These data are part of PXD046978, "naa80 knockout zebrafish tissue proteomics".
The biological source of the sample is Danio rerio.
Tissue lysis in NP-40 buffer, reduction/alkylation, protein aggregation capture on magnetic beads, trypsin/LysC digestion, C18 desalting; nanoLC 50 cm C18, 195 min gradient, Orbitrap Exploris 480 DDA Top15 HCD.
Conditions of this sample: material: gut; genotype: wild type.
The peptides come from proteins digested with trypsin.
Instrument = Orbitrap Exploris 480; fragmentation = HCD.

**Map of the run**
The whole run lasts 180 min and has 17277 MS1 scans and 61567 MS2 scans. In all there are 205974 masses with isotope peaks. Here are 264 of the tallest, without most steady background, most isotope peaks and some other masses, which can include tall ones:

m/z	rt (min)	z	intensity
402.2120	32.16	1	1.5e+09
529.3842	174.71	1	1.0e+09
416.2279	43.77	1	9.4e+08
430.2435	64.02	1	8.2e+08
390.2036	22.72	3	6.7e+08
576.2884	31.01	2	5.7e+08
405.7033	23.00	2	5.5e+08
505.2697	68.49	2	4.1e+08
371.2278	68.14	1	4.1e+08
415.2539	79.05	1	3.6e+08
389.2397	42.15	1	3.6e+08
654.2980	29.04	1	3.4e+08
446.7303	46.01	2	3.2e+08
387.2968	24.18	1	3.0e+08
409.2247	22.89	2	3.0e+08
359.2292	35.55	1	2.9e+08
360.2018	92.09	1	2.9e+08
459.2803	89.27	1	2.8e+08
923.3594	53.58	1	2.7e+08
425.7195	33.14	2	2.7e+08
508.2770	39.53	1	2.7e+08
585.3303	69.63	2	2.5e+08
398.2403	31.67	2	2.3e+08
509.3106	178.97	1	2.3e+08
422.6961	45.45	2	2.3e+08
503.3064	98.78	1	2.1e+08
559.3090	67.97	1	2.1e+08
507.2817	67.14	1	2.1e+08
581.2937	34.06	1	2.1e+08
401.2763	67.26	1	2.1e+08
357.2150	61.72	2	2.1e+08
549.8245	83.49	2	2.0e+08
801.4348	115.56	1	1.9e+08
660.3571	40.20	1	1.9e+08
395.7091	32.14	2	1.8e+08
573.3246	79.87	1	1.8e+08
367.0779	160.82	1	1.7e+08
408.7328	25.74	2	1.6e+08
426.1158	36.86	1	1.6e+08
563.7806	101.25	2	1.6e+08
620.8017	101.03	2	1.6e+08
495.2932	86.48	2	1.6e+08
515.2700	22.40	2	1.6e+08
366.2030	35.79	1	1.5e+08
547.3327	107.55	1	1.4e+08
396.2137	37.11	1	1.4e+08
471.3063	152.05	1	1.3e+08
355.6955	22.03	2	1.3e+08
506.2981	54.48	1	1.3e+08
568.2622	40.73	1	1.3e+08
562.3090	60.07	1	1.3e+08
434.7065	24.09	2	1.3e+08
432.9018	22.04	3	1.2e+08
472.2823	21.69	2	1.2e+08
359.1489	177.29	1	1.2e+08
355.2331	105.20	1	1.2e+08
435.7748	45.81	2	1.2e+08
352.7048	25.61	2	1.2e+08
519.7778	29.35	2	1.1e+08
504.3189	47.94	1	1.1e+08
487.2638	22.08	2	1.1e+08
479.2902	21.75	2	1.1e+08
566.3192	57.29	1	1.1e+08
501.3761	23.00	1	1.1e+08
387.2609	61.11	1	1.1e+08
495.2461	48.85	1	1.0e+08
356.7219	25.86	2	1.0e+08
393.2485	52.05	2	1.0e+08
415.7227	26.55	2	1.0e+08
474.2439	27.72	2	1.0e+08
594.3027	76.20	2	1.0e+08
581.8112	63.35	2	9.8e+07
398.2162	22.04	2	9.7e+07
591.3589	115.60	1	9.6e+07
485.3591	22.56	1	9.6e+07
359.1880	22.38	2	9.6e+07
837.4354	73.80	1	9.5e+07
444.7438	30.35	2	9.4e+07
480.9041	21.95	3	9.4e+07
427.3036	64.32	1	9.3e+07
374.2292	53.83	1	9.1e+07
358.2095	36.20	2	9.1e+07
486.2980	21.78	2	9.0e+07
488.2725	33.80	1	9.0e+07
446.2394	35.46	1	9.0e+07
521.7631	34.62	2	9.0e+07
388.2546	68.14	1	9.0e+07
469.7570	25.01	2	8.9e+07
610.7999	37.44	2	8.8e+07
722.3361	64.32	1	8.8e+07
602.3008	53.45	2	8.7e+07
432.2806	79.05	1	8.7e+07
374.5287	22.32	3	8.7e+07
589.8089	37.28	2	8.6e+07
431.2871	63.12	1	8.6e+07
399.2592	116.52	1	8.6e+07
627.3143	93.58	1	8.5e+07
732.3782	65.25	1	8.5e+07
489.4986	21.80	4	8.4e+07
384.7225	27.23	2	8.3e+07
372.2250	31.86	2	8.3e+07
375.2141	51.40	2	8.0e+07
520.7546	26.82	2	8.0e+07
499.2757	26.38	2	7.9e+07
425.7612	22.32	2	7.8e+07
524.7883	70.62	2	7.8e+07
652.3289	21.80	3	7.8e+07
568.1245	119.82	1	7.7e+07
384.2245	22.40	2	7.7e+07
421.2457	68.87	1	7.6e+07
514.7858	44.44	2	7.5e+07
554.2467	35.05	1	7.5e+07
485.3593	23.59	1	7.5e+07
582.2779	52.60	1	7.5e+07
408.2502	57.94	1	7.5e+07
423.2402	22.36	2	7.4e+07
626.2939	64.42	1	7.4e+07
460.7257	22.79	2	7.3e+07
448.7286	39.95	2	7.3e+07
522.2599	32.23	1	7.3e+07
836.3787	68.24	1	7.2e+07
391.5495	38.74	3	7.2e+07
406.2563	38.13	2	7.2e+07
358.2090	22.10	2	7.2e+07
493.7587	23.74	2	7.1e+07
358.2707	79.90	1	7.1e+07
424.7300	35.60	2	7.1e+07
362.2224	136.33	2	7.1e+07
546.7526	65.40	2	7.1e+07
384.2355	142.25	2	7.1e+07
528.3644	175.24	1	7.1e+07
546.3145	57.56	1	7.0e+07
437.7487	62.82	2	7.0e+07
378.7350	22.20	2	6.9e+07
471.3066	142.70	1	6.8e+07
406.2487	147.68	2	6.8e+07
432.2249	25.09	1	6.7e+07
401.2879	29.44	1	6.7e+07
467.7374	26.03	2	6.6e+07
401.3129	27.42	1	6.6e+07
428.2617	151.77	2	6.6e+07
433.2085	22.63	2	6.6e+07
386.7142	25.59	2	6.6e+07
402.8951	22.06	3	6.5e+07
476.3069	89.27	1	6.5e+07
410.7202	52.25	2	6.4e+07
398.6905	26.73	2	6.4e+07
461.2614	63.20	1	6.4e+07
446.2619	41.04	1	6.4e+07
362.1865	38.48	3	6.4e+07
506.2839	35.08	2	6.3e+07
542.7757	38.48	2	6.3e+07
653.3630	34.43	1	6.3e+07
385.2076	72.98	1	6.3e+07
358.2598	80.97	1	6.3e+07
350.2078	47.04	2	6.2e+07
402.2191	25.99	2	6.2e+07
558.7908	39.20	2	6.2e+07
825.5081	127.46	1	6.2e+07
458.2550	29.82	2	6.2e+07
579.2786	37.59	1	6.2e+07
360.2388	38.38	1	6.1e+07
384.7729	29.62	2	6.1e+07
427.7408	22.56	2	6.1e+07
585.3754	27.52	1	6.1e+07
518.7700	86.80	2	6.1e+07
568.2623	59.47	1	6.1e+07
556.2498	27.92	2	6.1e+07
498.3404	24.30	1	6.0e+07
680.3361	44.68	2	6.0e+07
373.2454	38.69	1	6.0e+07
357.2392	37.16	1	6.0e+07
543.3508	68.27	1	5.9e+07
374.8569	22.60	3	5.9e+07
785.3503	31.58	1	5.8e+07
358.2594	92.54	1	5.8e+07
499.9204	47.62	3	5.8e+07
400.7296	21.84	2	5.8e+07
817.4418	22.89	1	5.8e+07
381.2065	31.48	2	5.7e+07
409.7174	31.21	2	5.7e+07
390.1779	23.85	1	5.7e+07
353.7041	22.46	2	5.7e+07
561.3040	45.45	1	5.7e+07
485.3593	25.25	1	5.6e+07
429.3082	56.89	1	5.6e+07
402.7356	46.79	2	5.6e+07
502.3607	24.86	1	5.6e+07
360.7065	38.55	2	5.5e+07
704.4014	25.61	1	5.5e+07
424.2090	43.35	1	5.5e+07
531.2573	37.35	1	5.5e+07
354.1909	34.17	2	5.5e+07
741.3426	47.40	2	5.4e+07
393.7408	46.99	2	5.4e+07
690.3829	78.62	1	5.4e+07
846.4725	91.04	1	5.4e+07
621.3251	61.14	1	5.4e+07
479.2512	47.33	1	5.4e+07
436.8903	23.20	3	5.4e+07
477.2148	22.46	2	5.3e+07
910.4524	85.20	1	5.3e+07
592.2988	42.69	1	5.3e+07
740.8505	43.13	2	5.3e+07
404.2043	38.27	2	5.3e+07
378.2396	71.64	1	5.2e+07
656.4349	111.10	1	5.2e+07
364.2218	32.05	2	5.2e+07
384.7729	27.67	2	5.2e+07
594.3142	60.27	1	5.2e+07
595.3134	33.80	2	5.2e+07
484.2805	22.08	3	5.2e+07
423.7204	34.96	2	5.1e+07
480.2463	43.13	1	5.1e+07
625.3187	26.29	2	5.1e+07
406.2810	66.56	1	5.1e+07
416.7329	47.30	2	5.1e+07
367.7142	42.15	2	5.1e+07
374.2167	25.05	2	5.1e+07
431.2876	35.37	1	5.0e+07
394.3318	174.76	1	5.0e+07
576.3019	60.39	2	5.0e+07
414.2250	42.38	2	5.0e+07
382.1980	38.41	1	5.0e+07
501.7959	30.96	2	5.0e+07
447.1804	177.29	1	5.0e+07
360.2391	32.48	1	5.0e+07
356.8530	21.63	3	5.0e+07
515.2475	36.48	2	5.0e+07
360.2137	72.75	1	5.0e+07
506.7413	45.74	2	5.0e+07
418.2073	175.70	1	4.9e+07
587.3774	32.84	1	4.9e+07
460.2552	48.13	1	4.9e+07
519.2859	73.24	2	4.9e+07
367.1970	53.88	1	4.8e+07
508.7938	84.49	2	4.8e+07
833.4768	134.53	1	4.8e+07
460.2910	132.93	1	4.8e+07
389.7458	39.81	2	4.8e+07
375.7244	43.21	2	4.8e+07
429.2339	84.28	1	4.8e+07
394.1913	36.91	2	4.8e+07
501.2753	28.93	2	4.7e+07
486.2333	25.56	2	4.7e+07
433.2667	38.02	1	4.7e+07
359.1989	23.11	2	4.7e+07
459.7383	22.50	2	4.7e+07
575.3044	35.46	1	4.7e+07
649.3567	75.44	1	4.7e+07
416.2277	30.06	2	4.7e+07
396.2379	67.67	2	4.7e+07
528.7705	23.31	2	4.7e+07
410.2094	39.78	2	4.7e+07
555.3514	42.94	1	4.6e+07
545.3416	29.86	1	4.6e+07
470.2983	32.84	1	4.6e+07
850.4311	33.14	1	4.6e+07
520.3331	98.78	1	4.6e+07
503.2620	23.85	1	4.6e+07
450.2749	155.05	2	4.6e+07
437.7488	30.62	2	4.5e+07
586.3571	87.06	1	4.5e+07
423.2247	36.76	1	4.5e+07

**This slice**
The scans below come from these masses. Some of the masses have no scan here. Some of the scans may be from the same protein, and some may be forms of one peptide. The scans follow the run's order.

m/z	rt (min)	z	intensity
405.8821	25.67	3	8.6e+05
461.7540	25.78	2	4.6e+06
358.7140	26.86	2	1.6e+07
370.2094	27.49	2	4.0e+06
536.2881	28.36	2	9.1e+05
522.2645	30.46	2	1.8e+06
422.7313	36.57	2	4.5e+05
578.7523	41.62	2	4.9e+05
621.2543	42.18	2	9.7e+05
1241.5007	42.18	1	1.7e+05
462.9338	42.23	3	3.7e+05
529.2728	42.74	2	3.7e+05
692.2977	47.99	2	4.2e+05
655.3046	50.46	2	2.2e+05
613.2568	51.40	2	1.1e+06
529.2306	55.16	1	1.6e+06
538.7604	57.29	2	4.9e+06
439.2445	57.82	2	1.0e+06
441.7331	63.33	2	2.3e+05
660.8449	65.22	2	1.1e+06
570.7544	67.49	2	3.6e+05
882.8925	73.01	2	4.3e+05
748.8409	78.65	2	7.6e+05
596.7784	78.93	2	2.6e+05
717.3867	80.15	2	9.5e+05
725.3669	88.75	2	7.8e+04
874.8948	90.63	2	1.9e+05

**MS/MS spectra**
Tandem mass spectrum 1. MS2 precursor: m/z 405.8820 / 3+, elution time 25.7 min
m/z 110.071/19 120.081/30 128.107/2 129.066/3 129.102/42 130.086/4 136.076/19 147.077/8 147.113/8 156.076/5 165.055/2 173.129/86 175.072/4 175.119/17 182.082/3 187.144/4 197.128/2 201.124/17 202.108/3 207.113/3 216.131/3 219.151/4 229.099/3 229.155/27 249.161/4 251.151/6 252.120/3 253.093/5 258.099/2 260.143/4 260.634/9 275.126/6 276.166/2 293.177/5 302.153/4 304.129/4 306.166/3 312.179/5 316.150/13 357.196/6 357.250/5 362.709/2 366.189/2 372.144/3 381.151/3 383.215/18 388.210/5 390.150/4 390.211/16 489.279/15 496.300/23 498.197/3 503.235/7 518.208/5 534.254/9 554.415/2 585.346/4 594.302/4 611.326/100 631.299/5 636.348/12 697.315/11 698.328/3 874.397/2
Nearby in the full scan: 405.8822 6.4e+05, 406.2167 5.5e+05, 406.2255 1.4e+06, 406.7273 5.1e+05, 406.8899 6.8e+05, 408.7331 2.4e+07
Peak assignments: 110.071: imm H; 229.155: y2; 251.151: b2; 252.120: b4 2+; 293.177: y5 2+; 316.150: b5 2+; 357.250: y3; 388.210: b3; 503.235: b4; 534.254: b9-NH3 2+; 585.346: y5; 631.299: b5
First choice: IHHDQPMKPL, 80%; alternatively LHHDQPMKPL, 20%
The I/L forms fit the peaks equally well.

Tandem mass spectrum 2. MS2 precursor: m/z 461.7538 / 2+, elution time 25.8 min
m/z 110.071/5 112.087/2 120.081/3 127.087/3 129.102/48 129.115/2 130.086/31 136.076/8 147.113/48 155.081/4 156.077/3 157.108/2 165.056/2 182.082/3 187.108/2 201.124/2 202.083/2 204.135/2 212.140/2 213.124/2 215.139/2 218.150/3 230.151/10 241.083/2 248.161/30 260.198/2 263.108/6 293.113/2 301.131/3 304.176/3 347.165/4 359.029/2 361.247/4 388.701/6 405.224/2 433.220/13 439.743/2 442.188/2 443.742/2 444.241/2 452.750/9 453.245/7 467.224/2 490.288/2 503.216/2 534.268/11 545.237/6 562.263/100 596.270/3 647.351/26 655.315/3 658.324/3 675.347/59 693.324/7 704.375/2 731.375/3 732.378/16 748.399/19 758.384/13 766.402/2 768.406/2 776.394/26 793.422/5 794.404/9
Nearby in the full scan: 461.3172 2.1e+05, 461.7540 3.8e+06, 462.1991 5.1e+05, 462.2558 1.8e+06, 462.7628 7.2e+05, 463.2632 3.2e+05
Peak assignments: 112.087: imm R-NH3; 120.081: imm F; 129.102: y1-H2O; 129.115: a1; 130.086: y1-NH3; 147.113: y1; 215.139: int(IT); 230.151: y2-H2O; 248.161: y2; 304.176: b2; 361.247: y3; 388.701: b6 2+; 405.224: a3; 433.220: b3; 452.750: precursor-H2O 2+; 453.245: precursor-NH3 2+; 490.288: y4; 534.268: a4; 545.237: b4-NH3; 562.263: b4; 647.351: a5; 658.324: b5-NH3; 675.347: b5; 748.399: a6; 758.384: b6-H2O; 766.402: y6; 776.394: b6
First choice: RFEEITK, 99%

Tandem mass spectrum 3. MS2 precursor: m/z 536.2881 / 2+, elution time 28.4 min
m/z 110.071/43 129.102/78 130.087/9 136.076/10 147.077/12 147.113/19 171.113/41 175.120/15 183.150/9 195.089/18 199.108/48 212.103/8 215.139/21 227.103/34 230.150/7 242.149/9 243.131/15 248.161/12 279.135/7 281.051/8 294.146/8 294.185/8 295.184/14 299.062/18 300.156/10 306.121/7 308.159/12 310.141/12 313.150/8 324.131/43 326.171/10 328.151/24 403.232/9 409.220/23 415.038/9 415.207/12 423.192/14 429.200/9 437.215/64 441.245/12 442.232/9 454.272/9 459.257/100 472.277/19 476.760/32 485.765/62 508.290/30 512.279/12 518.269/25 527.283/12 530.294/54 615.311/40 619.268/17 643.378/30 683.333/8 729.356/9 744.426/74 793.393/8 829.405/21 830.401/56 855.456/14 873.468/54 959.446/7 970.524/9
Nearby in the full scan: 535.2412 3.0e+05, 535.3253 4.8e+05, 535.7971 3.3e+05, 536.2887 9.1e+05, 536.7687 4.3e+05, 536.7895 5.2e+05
Peak assignments: 129.102: y1-H2O; 130.087: y1-NH3; 147.113: y1; 171.113: a2; 199.108: b2; 212.103: int(PN); 215.139: int(TL); 227.103: int(PE); 230.150: y2-H2O; 248.161: y2; 300.156: a3; 310.141: b3-H2O; 313.150: int(PNT); 328.151: b3; 429.200: b4; 441.245: y4-H2O; 442.232: y4-NH3; 459.257: y4; 476.760: y9-H2O 2+; 485.765: y9 2+; 512.279: y5-H2O; 527.283: precursor-H2O 2+; 530.294: y5; 643.378: y6; 744.426: y7; 855.456: y8-H2O; 873.468: y8; 970.524: y9
First choice: TPETLAPNTK, 99%

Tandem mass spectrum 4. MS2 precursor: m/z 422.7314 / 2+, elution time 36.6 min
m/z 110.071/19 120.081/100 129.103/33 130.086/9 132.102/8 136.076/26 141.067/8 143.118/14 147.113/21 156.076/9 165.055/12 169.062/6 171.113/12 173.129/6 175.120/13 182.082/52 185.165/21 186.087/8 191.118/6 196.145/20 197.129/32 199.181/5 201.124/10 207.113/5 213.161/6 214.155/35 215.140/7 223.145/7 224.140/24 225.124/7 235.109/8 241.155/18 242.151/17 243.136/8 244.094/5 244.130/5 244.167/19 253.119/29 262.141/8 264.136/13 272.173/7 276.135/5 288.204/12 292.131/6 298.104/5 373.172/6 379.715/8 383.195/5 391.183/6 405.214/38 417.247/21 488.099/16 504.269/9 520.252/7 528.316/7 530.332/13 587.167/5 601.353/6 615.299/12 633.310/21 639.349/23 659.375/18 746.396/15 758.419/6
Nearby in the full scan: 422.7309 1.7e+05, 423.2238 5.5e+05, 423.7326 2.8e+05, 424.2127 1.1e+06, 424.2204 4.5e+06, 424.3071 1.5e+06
Peak assignments: 169.062: b2-NH3; 175.120: y1; 186.087: b2; 288.204: y2; 298.104: b3-NH3; 417.247: y3; 530.332: y4; 659.375: y5
First choice: ANELELR, 90%

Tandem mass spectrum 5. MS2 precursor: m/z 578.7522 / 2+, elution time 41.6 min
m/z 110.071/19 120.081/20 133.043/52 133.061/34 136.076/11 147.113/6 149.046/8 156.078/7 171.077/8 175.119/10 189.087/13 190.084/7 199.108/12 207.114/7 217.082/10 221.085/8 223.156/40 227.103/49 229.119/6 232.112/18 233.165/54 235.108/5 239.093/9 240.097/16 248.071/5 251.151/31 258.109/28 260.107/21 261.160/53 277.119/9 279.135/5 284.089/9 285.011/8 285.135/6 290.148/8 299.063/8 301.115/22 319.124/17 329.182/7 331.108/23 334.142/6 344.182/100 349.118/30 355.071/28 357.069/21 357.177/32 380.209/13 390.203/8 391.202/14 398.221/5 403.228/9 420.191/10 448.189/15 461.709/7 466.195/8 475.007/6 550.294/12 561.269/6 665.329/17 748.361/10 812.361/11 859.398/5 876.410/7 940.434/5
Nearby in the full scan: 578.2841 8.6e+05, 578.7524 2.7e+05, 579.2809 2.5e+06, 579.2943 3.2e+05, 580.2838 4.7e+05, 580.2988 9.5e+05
Peak assignments: 120.081: imm F; 175.119: y1; 189.087: a2; 217.082: b2; 290.148: y2; 403.228: y3; 461.709: y7-H2O 2+; 550.294: y4; 665.329: y5; 748.361: y6-CH4SO; 812.361: y6; 940.434: y7
First choice: TDQM[+15.9949]DFIDR, 90%

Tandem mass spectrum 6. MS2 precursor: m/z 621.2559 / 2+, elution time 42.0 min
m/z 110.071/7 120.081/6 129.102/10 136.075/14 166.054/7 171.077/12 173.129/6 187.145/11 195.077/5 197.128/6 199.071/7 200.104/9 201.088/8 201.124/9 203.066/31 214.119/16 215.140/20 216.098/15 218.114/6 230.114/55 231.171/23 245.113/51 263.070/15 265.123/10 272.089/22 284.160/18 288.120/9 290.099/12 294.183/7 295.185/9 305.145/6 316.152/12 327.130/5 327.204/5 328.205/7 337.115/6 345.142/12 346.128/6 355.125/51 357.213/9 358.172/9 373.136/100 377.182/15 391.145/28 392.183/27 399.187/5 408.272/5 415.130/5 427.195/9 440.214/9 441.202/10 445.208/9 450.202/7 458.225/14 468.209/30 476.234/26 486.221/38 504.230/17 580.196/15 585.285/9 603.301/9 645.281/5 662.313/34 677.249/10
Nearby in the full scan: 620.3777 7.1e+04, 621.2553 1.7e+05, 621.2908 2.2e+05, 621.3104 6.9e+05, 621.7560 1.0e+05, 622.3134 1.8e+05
Peak assignments: 136.075: imm Y; 199.071: b2-CH4SO; 200.104: y2-H2O; 201.088: y2-NH3; 218.114: y2; 263.070: b2; 288.120: y3-NH3; 305.145: y3; 450.202: y4-H2O; 468.209: y4; 580.196: b5; 645.281: y6-NH3; 662.313: y6; 677.249: b6
First choice: M[+15.9949]DSTEPPYSQA, 99%

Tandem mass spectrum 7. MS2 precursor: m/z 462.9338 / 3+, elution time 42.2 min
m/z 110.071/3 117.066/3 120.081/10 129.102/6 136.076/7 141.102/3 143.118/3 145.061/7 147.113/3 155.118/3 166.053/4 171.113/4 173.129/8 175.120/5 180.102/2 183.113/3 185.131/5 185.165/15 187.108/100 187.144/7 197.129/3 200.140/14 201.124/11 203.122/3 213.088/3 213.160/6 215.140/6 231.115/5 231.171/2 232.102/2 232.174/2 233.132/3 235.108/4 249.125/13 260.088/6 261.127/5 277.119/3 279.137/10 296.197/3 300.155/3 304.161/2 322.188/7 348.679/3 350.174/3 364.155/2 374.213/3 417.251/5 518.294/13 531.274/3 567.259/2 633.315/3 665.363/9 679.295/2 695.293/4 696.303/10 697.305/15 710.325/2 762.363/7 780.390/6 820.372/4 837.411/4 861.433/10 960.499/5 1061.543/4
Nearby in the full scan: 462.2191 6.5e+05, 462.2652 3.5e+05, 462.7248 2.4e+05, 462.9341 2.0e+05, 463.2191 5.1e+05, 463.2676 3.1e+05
Peak assignments: 129.102: y1-H2O; 147.113: y1; 185.165: a2; 213.160: b2; 518.294: y4; 531.274: y9 2+; 633.315: y5; 762.363: y6; 861.433: y7; 960.499: y8; 1061.543: y9
First choice: IVITVVEDKENK, 99%
Likely also present: SGDFTLER, charge 2, m/z 462.73; its peaks: 145.061: b2; 175.120: y1; 260.088: b3; 304.161: y2; 665.363: y5; 780.390: y6; 837.411: y7

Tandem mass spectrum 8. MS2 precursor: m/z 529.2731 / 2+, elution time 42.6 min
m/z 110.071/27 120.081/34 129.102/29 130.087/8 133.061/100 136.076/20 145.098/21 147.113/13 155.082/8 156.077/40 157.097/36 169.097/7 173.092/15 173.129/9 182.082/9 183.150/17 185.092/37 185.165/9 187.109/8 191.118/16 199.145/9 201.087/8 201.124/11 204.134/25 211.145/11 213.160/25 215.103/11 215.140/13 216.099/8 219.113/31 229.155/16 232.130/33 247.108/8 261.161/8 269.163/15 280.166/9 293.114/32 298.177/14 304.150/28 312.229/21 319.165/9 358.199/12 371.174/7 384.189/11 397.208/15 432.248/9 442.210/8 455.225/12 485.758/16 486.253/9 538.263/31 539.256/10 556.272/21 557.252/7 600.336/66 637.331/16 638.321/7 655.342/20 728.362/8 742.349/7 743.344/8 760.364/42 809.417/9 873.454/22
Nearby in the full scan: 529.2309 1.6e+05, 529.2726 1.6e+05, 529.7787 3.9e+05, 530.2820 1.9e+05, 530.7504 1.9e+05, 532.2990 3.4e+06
Peak assignments: 129.102: y1-H2O; 130.087: y1-NH3; 147.113: y1; 157.097: a2; 185.092: b2; 187.109: y2-NH3; 204.134: y2; 280.166: b3-H2O; 298.177: b3; 319.165: y3; 371.174: int(PIC[+57.0215]); 397.208: int(PALD); 432.248: y4; 442.210: int(IC[+57.0215]PA); 485.758: y9 2+; 486.253: y5-NH3; 600.336: y6; 742.349: y7-H2O; 743.344: y7-NH3; 760.364: y7; 873.454: y8
First choice: SPIC[+57.0215]PALDGK, 99%

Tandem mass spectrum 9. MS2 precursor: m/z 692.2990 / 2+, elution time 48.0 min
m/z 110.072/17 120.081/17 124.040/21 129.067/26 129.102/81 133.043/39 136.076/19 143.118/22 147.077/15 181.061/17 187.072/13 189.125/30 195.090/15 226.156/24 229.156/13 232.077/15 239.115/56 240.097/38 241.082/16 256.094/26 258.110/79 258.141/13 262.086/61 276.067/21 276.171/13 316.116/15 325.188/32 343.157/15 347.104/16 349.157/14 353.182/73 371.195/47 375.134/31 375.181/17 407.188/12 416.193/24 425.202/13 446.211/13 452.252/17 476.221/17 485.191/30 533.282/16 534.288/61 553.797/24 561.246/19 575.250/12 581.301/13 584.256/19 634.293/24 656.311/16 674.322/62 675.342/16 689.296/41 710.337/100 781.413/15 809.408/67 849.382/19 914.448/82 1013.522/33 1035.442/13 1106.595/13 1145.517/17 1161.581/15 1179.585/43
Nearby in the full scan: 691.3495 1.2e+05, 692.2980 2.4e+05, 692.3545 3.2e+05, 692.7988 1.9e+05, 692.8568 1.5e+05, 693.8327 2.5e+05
Peak assignments: 133.043: imm C(cam); 189.125: y2; 262.086: b2; 349.157: y3; 476.221: b4; 634.293: b6; 849.382: b8; 1035.442: b10
First choice: NM[+15.9949]ITGTSQADC[+57.0215]AV, 85%; alternatively something else, 15%

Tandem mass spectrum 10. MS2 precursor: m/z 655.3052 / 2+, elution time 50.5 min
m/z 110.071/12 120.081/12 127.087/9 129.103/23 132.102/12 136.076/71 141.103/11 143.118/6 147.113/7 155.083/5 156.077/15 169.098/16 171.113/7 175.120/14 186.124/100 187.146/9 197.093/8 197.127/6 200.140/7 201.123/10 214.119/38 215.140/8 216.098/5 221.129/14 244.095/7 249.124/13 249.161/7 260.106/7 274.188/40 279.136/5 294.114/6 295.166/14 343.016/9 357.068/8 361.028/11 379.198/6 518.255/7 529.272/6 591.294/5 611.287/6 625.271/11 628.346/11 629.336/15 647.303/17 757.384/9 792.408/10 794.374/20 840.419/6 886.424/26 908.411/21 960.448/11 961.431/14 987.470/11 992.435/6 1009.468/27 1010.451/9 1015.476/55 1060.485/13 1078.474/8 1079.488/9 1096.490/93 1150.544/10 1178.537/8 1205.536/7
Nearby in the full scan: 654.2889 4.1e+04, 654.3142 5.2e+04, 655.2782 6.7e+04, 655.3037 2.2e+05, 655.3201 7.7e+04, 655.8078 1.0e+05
Peak assignments: 120.081: imm F; 175.120: y1; 186.124: a2; 197.093: b2-NH3; 214.119: b2; 216.098: int(TN); 274.188: y2; 518.255: y4; 647.303: y5; 794.374: y6; 908.411: y7; 992.435: y8-NH3; 1009.468: y8; 1078.474: y9-H2O; 1096.490: y9; 1178.537: y10-NH3
First choice: NVSTNFEEDVR, 99%

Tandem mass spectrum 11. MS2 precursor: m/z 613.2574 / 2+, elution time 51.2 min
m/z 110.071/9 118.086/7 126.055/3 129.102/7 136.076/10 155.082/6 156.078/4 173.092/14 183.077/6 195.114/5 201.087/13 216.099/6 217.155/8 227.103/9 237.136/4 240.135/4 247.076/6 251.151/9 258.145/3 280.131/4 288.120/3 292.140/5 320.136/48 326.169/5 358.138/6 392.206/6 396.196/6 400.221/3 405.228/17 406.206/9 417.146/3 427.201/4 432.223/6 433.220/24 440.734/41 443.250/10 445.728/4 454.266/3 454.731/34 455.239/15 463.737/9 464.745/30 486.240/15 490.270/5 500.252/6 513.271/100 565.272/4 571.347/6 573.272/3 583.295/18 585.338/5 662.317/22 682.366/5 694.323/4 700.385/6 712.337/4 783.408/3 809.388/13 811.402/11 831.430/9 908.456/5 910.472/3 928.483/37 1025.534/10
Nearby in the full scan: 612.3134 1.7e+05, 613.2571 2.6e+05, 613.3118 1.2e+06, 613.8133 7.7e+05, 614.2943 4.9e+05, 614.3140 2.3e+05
Peak assignments: 136.076: imm Y; 201.087: y2-NH3; 247.076: b2; 288.120: y3-NH3; 417.146: b4-H2O; 565.272: y5; 662.317: y6
First choice: MDSTEPPYSQA, 70%; alternatively something else, 30%

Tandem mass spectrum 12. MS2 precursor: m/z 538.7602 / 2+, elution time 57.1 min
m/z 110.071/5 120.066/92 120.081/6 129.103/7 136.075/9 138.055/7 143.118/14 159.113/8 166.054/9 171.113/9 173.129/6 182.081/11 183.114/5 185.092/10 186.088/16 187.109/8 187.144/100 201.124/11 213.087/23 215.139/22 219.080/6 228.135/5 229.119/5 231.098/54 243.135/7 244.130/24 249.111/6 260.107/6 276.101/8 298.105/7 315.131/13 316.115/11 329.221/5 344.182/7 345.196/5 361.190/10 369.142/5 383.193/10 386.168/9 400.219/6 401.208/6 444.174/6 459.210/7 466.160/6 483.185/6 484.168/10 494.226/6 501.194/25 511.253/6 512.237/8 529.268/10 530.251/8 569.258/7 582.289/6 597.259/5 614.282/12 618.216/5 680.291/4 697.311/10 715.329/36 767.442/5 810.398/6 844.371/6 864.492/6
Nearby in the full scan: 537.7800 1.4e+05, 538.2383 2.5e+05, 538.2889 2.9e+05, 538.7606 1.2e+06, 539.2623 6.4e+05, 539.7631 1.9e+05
Peak assignments: 120.066: y1; 231.098: y2-H2O; 249.111: y2; 344.182: y3-H2O; 401.208: y7-H2O 2+; 530.251: precursor-NH3 2+; 569.258: b5-NH3; 697.311: b6-H2O; 715.329: b6; 810.398: b7-H2O
First choice: EQAEKELET, 40%; alternatively something else, 60%

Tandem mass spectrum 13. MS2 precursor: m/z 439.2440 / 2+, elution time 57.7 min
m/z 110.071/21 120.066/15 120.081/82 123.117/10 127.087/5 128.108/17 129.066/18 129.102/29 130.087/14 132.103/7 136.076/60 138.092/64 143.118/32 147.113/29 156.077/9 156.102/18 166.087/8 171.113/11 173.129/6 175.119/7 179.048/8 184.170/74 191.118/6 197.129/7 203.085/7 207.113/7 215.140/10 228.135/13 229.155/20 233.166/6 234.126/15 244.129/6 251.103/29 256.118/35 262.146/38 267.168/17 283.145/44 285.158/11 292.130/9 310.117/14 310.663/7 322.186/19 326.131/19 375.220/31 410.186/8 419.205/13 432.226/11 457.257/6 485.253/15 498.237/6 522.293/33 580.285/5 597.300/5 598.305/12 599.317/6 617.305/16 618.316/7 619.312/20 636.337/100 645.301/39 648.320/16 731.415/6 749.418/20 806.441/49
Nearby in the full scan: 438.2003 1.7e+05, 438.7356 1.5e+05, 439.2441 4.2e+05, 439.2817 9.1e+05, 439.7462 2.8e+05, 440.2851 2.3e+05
Peak assignments: 120.081: imm F; 129.066: b2; 129.102: y1-H2O; 130.087: y1-NH3; 147.113: y1; 244.129: y2-H2O; 285.158: int(GIN); 375.220: y3; 432.226: int(GINF); 485.253: b5-H2O; 522.293: y4; 599.317: b6-NH3; 619.312: y5-NH3; 636.337: y5; 731.415: y6-H2O; 749.418: y6; 806.441: y7
First choice: AGINFIDK, 95%

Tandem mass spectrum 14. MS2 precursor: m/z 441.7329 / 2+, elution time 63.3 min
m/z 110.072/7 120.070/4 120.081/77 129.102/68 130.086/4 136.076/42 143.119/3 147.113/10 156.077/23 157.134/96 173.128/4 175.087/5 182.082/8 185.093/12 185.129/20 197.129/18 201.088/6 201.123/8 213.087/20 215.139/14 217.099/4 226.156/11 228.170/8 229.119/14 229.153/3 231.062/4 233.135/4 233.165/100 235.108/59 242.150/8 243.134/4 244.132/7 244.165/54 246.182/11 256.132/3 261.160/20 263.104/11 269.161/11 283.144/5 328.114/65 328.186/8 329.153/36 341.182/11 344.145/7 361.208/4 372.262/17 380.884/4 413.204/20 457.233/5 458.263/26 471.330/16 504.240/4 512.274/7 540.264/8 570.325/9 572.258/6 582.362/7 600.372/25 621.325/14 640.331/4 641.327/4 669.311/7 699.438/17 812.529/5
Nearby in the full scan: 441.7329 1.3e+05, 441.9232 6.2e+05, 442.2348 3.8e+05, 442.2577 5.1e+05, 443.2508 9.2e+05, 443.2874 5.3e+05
Peak assignments: no assignments
First choice: no peptide assigned

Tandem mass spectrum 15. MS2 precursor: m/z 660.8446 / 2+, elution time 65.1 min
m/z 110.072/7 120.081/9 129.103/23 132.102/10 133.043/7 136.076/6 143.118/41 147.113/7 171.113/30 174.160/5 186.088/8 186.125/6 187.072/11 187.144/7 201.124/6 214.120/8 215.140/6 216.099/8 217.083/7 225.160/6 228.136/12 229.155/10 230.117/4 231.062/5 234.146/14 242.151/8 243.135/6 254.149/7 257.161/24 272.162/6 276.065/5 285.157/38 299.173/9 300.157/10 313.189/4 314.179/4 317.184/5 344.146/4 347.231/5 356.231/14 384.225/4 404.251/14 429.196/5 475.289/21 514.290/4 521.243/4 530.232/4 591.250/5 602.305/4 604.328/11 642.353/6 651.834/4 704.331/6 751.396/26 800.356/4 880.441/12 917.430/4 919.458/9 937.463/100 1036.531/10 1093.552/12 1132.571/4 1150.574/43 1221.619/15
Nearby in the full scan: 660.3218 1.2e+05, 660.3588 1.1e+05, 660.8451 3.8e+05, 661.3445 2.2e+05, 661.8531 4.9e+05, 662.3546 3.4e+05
Peak assignments: 120.081: imm F; 129.103: y1-H2O; 143.118: a2; 147.113: y1; 171.113: b2; 186.088: int(AGG); 187.072: int(GE); 201.124: int(IS); 214.120: int(GGV); 228.136: b3; 234.146: y2; 242.151: int(AGI); 257.161: a4; 285.157: b4; 347.231: y3; 356.231: a5; 384.225: b5; 404.251: y4; 475.289: y5; 602.305: y13-H2O 2+; 604.328: y6; 651.834: precursor-H2O 2+; 751.396: y7; 880.441: y8; 917.430: b10; 919.458: y9-H2O; 937.463: y9; 1036.531: y10; 1093.552: y11; 1132.571: y12-H2O; 1150.574: y12; 1221.619: y13
First choice: VAGGVGEFEAGISK, 99%

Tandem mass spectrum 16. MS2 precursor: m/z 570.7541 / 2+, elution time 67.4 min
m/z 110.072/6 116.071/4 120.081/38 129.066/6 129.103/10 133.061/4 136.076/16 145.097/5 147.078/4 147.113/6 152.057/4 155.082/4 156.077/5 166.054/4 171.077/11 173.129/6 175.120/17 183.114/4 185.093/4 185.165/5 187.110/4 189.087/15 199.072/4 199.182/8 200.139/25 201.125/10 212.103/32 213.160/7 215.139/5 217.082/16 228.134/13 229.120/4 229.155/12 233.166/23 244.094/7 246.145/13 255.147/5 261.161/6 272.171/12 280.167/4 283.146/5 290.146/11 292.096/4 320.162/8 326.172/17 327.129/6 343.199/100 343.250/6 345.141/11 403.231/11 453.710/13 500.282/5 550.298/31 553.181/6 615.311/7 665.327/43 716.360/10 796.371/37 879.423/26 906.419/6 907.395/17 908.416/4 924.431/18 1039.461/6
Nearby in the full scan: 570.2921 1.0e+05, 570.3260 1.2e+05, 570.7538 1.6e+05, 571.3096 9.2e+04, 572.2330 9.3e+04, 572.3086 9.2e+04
Relative to scan 5, the neutral mass is about 16.00 Da lighter. The peaks in common include that scan's b2, y1, y2, y3, y4 and y5. Shifted by that mass: scan 5's y6 to 796.371, y7 to 924.431.
Peak assignments: 120.081: imm F; 175.120: y1; 189.087: a2; 199.072: b2-H2O; 217.082: b2; 290.146: y2; 327.129: b3-H2O; 345.141: b3; 403.231: y3; 453.710: y7-H2O 2+; 550.298: y4; 665.327: y5; 796.371: y6; 906.419: y7-H2O; 907.395: y7-NH3; 924.431: y7; 1039.461: y8
First choice: TDQMDFIDR, 99%

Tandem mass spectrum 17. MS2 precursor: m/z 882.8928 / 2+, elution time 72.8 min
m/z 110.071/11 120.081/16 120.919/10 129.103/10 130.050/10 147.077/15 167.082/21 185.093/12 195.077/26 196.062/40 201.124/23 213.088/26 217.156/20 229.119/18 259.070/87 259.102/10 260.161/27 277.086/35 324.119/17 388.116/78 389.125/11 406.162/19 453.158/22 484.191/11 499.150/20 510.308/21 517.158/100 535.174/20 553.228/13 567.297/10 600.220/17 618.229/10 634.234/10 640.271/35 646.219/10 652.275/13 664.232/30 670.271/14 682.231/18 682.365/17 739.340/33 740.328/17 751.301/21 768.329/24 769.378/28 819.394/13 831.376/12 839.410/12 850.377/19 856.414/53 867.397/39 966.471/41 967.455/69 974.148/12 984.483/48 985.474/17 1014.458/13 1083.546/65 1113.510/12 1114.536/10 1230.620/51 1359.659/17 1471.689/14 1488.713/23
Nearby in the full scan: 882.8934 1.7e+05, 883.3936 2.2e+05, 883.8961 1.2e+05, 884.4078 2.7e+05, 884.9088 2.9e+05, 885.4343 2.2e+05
Peak assignments: 110.071: imm H; 120.081: imm F; 213.088: b2-CH4SO; 217.156: y2; 259.070: b2-H2O; 277.086: b2; 388.116: b3-H2O; 406.162: int(EEF); 510.308: y5; 517.158: b4-H2O; 535.174: b4; 664.232: b5-H2O; 682.231: b5; 682.365: y7; 769.378: y8; 856.414: y9; 966.471: y10-H2O; 967.455: y10-NH3; 984.483: y10; 1083.546: y11; 1230.620: y12; 1359.659: y13; 1471.689: y14-NH3; 1488.713: y14
First choice: EM[+15.9949]EEFVQSSGDHGVVV, 99%

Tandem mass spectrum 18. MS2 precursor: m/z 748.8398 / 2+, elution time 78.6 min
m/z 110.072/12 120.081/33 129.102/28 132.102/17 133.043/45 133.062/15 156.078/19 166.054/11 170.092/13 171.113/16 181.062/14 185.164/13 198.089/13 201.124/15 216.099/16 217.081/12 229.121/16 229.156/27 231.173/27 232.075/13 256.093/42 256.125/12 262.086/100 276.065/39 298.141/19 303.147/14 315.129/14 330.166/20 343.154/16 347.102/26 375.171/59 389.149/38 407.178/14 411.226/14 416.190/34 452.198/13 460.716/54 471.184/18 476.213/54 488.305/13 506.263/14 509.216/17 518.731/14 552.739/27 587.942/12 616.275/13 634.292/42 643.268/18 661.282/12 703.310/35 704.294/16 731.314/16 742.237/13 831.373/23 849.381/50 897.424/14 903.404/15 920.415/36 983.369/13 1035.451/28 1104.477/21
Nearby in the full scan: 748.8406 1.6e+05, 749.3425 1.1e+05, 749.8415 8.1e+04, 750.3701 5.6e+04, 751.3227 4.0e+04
Against scan 9, this peptide measures about 113.08 Da heavier. Shared peaks include that scan's b2, b4, b6, b8 and b10.
Peak assignments: 132.102: y1; 133.043: imm C(cam); 198.089: b2-CH4SO; 231.173: y2; 262.086: b2; 315.129: int(QAD); 347.102: int(ADC[+57.0215]); 375.171: b3; 476.213: b4; 616.275: b6-H2O; 634.292: b6; 703.310: b7-H2O; 704.294: b7-NH3; 831.373: b8-H2O; 849.381: b8; 903.404: b9-NH3; 920.415: b9; 1035.451: b10
First choice: NM[+15.9949]ITGTSQADC[+57.0215]AVL, 99%

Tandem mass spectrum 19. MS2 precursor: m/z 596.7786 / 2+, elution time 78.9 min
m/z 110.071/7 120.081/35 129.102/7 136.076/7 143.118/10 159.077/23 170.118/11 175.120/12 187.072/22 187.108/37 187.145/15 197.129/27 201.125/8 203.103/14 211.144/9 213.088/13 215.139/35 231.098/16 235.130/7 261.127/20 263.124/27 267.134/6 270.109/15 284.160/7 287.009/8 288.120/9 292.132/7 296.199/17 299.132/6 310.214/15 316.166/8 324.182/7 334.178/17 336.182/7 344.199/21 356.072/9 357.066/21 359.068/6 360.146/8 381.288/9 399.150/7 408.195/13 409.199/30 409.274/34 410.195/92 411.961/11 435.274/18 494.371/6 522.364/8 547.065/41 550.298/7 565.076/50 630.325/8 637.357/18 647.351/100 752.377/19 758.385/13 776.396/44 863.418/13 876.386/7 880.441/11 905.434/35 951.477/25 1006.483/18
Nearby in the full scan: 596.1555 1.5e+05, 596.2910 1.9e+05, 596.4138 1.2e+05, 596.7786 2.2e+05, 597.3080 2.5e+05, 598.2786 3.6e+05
Peak assignments: 120.081: imm F; 159.077: a2; 175.120: y1; 187.072: b2; 270.109: b3-H2O; 288.120: b3; 324.182: y5 2+; 399.150: b4-H2O; 435.274: y3; 550.298: y4; 630.325: y5-NH3; 647.351: y5; 758.385: y6-H2O; 776.396: y6; 905.434: y7; 1006.483: y8
First choice: DATEEPDFLR, 99%

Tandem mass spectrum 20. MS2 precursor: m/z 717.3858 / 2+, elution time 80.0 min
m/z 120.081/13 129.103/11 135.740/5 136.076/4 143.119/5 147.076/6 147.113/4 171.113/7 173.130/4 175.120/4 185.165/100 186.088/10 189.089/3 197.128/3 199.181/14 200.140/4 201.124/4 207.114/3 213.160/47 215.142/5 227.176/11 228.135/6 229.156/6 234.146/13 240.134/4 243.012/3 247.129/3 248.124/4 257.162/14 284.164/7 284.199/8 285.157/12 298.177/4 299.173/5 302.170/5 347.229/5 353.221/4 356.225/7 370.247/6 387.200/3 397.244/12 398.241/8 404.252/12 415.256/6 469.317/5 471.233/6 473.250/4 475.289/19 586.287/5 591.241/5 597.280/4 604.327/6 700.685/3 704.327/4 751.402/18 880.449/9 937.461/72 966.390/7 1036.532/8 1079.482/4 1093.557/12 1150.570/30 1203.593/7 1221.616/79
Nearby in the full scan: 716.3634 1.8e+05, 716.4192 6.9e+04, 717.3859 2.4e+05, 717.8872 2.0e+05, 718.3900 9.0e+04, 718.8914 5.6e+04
Compared with scan 15, this peptide measures about 113.08 Da heavier. Recurring here: scan 15's y6, y7, y8, y9, y10, y11, y12 and y13. Shifted by that mass: that scan's b2 to 284.199 (b3 here), b4 to 398.241 (b5 here).
Peak assignments: 120.081: imm F; 129.103: y1-H2O; 143.119: int(VA-CO); 147.113: y1; 171.113: int(VA); 173.130: int(IS-CO); 185.165: a2; 186.088: int(AGG); 201.124: int(IS); 213.160: b2; 228.135: int(VAG); 234.146: y2; 284.199: b3; 285.157: int(VAGG); 347.229: y3; 370.247: a5; 398.241: b5; 404.252: y4; 475.289: y5; 604.327: y6; 751.402: y7; 880.449: y8; 937.461: y9; 1036.532: y10; 1093.557: y11; 1150.570: y12; 1203.593: y13-H2O; 1221.616: y13
First choice: IVAGGVGEFEAGISK, 99%

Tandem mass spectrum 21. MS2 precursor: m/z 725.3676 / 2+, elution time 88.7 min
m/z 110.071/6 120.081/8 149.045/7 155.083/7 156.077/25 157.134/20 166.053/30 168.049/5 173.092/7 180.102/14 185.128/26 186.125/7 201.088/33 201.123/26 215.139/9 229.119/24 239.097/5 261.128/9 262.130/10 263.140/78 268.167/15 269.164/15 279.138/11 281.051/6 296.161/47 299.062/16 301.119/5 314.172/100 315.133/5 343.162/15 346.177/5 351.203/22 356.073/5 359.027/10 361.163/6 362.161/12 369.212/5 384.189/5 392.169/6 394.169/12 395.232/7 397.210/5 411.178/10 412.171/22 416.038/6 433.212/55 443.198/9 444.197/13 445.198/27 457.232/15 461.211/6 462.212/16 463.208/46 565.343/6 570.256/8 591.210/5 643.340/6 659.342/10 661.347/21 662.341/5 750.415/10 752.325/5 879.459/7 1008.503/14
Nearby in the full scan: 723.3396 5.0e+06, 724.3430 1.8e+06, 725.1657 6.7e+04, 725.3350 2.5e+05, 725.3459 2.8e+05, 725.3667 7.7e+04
Peak assignments: 120.081: imm F; 201.123: a2; 229.119: b2; 343.162: b3; 395.232: y3; 659.342: y12-NH3 2+; 750.415: y7; 879.459: y8; 1008.503: y9
First choice: DLNVEEGQGITFK, 90%

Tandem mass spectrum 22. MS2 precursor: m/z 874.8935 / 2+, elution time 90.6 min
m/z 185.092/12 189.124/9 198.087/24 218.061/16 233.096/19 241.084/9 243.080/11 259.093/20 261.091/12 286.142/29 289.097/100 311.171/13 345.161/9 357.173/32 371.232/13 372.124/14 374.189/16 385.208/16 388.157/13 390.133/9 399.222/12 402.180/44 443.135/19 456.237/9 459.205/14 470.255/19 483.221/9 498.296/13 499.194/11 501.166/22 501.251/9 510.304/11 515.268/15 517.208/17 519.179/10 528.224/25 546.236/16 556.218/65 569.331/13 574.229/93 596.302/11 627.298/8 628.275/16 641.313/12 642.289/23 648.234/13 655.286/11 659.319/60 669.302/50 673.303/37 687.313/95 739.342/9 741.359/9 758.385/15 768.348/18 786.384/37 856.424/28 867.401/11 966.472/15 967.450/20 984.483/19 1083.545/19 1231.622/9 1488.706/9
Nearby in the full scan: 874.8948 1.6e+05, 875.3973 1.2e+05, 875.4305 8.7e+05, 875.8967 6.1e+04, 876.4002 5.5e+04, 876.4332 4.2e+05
Compared with scan 17, the neutral mass is about 16.00 Da lighter. The peaks in common include scan 17's y5, y9, y10, y11 and y14. Moved by the same mass: scan 17's b2 to 261.091, b4 to 519.179.
Peak assignments: 233.096: a2; 243.080: b2-H2O; 261.091: b2; 372.124: b3-H2O; 390.133: b3; 501.166: b4-H2O; 510.304: y5; 519.179: b4; 648.234: b5-H2O; 856.424: y9; 966.472: y10-H2O; 967.450: y10-NH3; 984.483: y10; 1083.545: y11; 1488.706: y14
First choice: EMEEFVQSSGDHGVVV, 90%

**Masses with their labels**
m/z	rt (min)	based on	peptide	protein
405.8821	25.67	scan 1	IHHDQPMKPL (I or L uncertain)	ugt2a1
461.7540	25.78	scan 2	RFEEITK	eef1a
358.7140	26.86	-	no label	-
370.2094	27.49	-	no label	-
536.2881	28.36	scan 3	TPETLAPNTK	ugt2a1
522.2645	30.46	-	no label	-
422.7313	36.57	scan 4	ANELELR	pleca
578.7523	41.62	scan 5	TDQM[+15.9949]DFIDR	ugt2a1
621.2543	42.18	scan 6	M[+15.9949]DSTEPPYSQA	eef1a
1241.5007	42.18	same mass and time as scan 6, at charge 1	M[+15.9949]DSTEPPYSQA	eef1a
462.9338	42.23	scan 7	IVITVVEDKENK	pleca
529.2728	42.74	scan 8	SPIC[+57.0215]PALDGK	sirt5
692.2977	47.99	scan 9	NM[+15.9949]ITGTSQADC[+57.0215]AV	eef1a
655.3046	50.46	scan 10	NVSTNFEEDVR	si:dkey-30j10.5
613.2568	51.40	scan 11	MDSTEPPYSQA (uncertain)	eef1a, if the peptide is right
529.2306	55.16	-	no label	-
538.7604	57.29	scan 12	EQAEKELET (only a guess)	pleca, if the peptide is right
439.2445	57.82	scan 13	AGINFIDK	si:dkey-30j10.5
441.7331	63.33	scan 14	no label	-
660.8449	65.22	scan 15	VAGGVGEFEAGISK	eef1a
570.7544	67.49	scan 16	TDQMDFIDR	ugt2a1
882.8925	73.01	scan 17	EM[+15.9949]EEFVQSSGDHGVVV	ugt2a1
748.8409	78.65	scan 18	NM[+15.9949]ITGTSQADC[+57.0215]AVL	eef1a
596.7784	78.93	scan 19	DATEEPDFLR	si:dkey-30j10.5
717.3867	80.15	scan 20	IVAGGVGEFEAGISK	eef1a
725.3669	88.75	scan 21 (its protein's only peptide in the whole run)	DLNVEEGQGITFK	s100v1 (rests on one peptide)
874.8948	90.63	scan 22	EMEEFVQSSGDHGVVV	ugt2a1

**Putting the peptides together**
- Scans 1, 3, 5, 16, 17 and 22: 4 peptides of glucuronosyltransferase (ugt2a1, A0A8M1NX95). These scans cover residues 206-214, 295-310, 347-356 and 452-461 of its 539 residues.
- Scans 2, 6, 9, 15, 18 and 20: 6 peptides of Elongation factor 1-alpha (eef1a, Q92005). These scans cover residues 101-129 and 155-172 of its 462 residues. Scan 11 may belong here too.
- Scans 4 and 7: 2 peptides of Plectin (pleca, A0A8M9P1W1). These scans cover residues 465-471 and 3166-3177 of its 4778 residues. Scan 12 may belong here too.
- Scans 10, 13 and 19: 3 peptides of Si:dkey-30j10.5 (si:dkey-30j10.5, E9QED5). These scans cover residues 115-124, 209-219 and 272-279 of its 295 residues.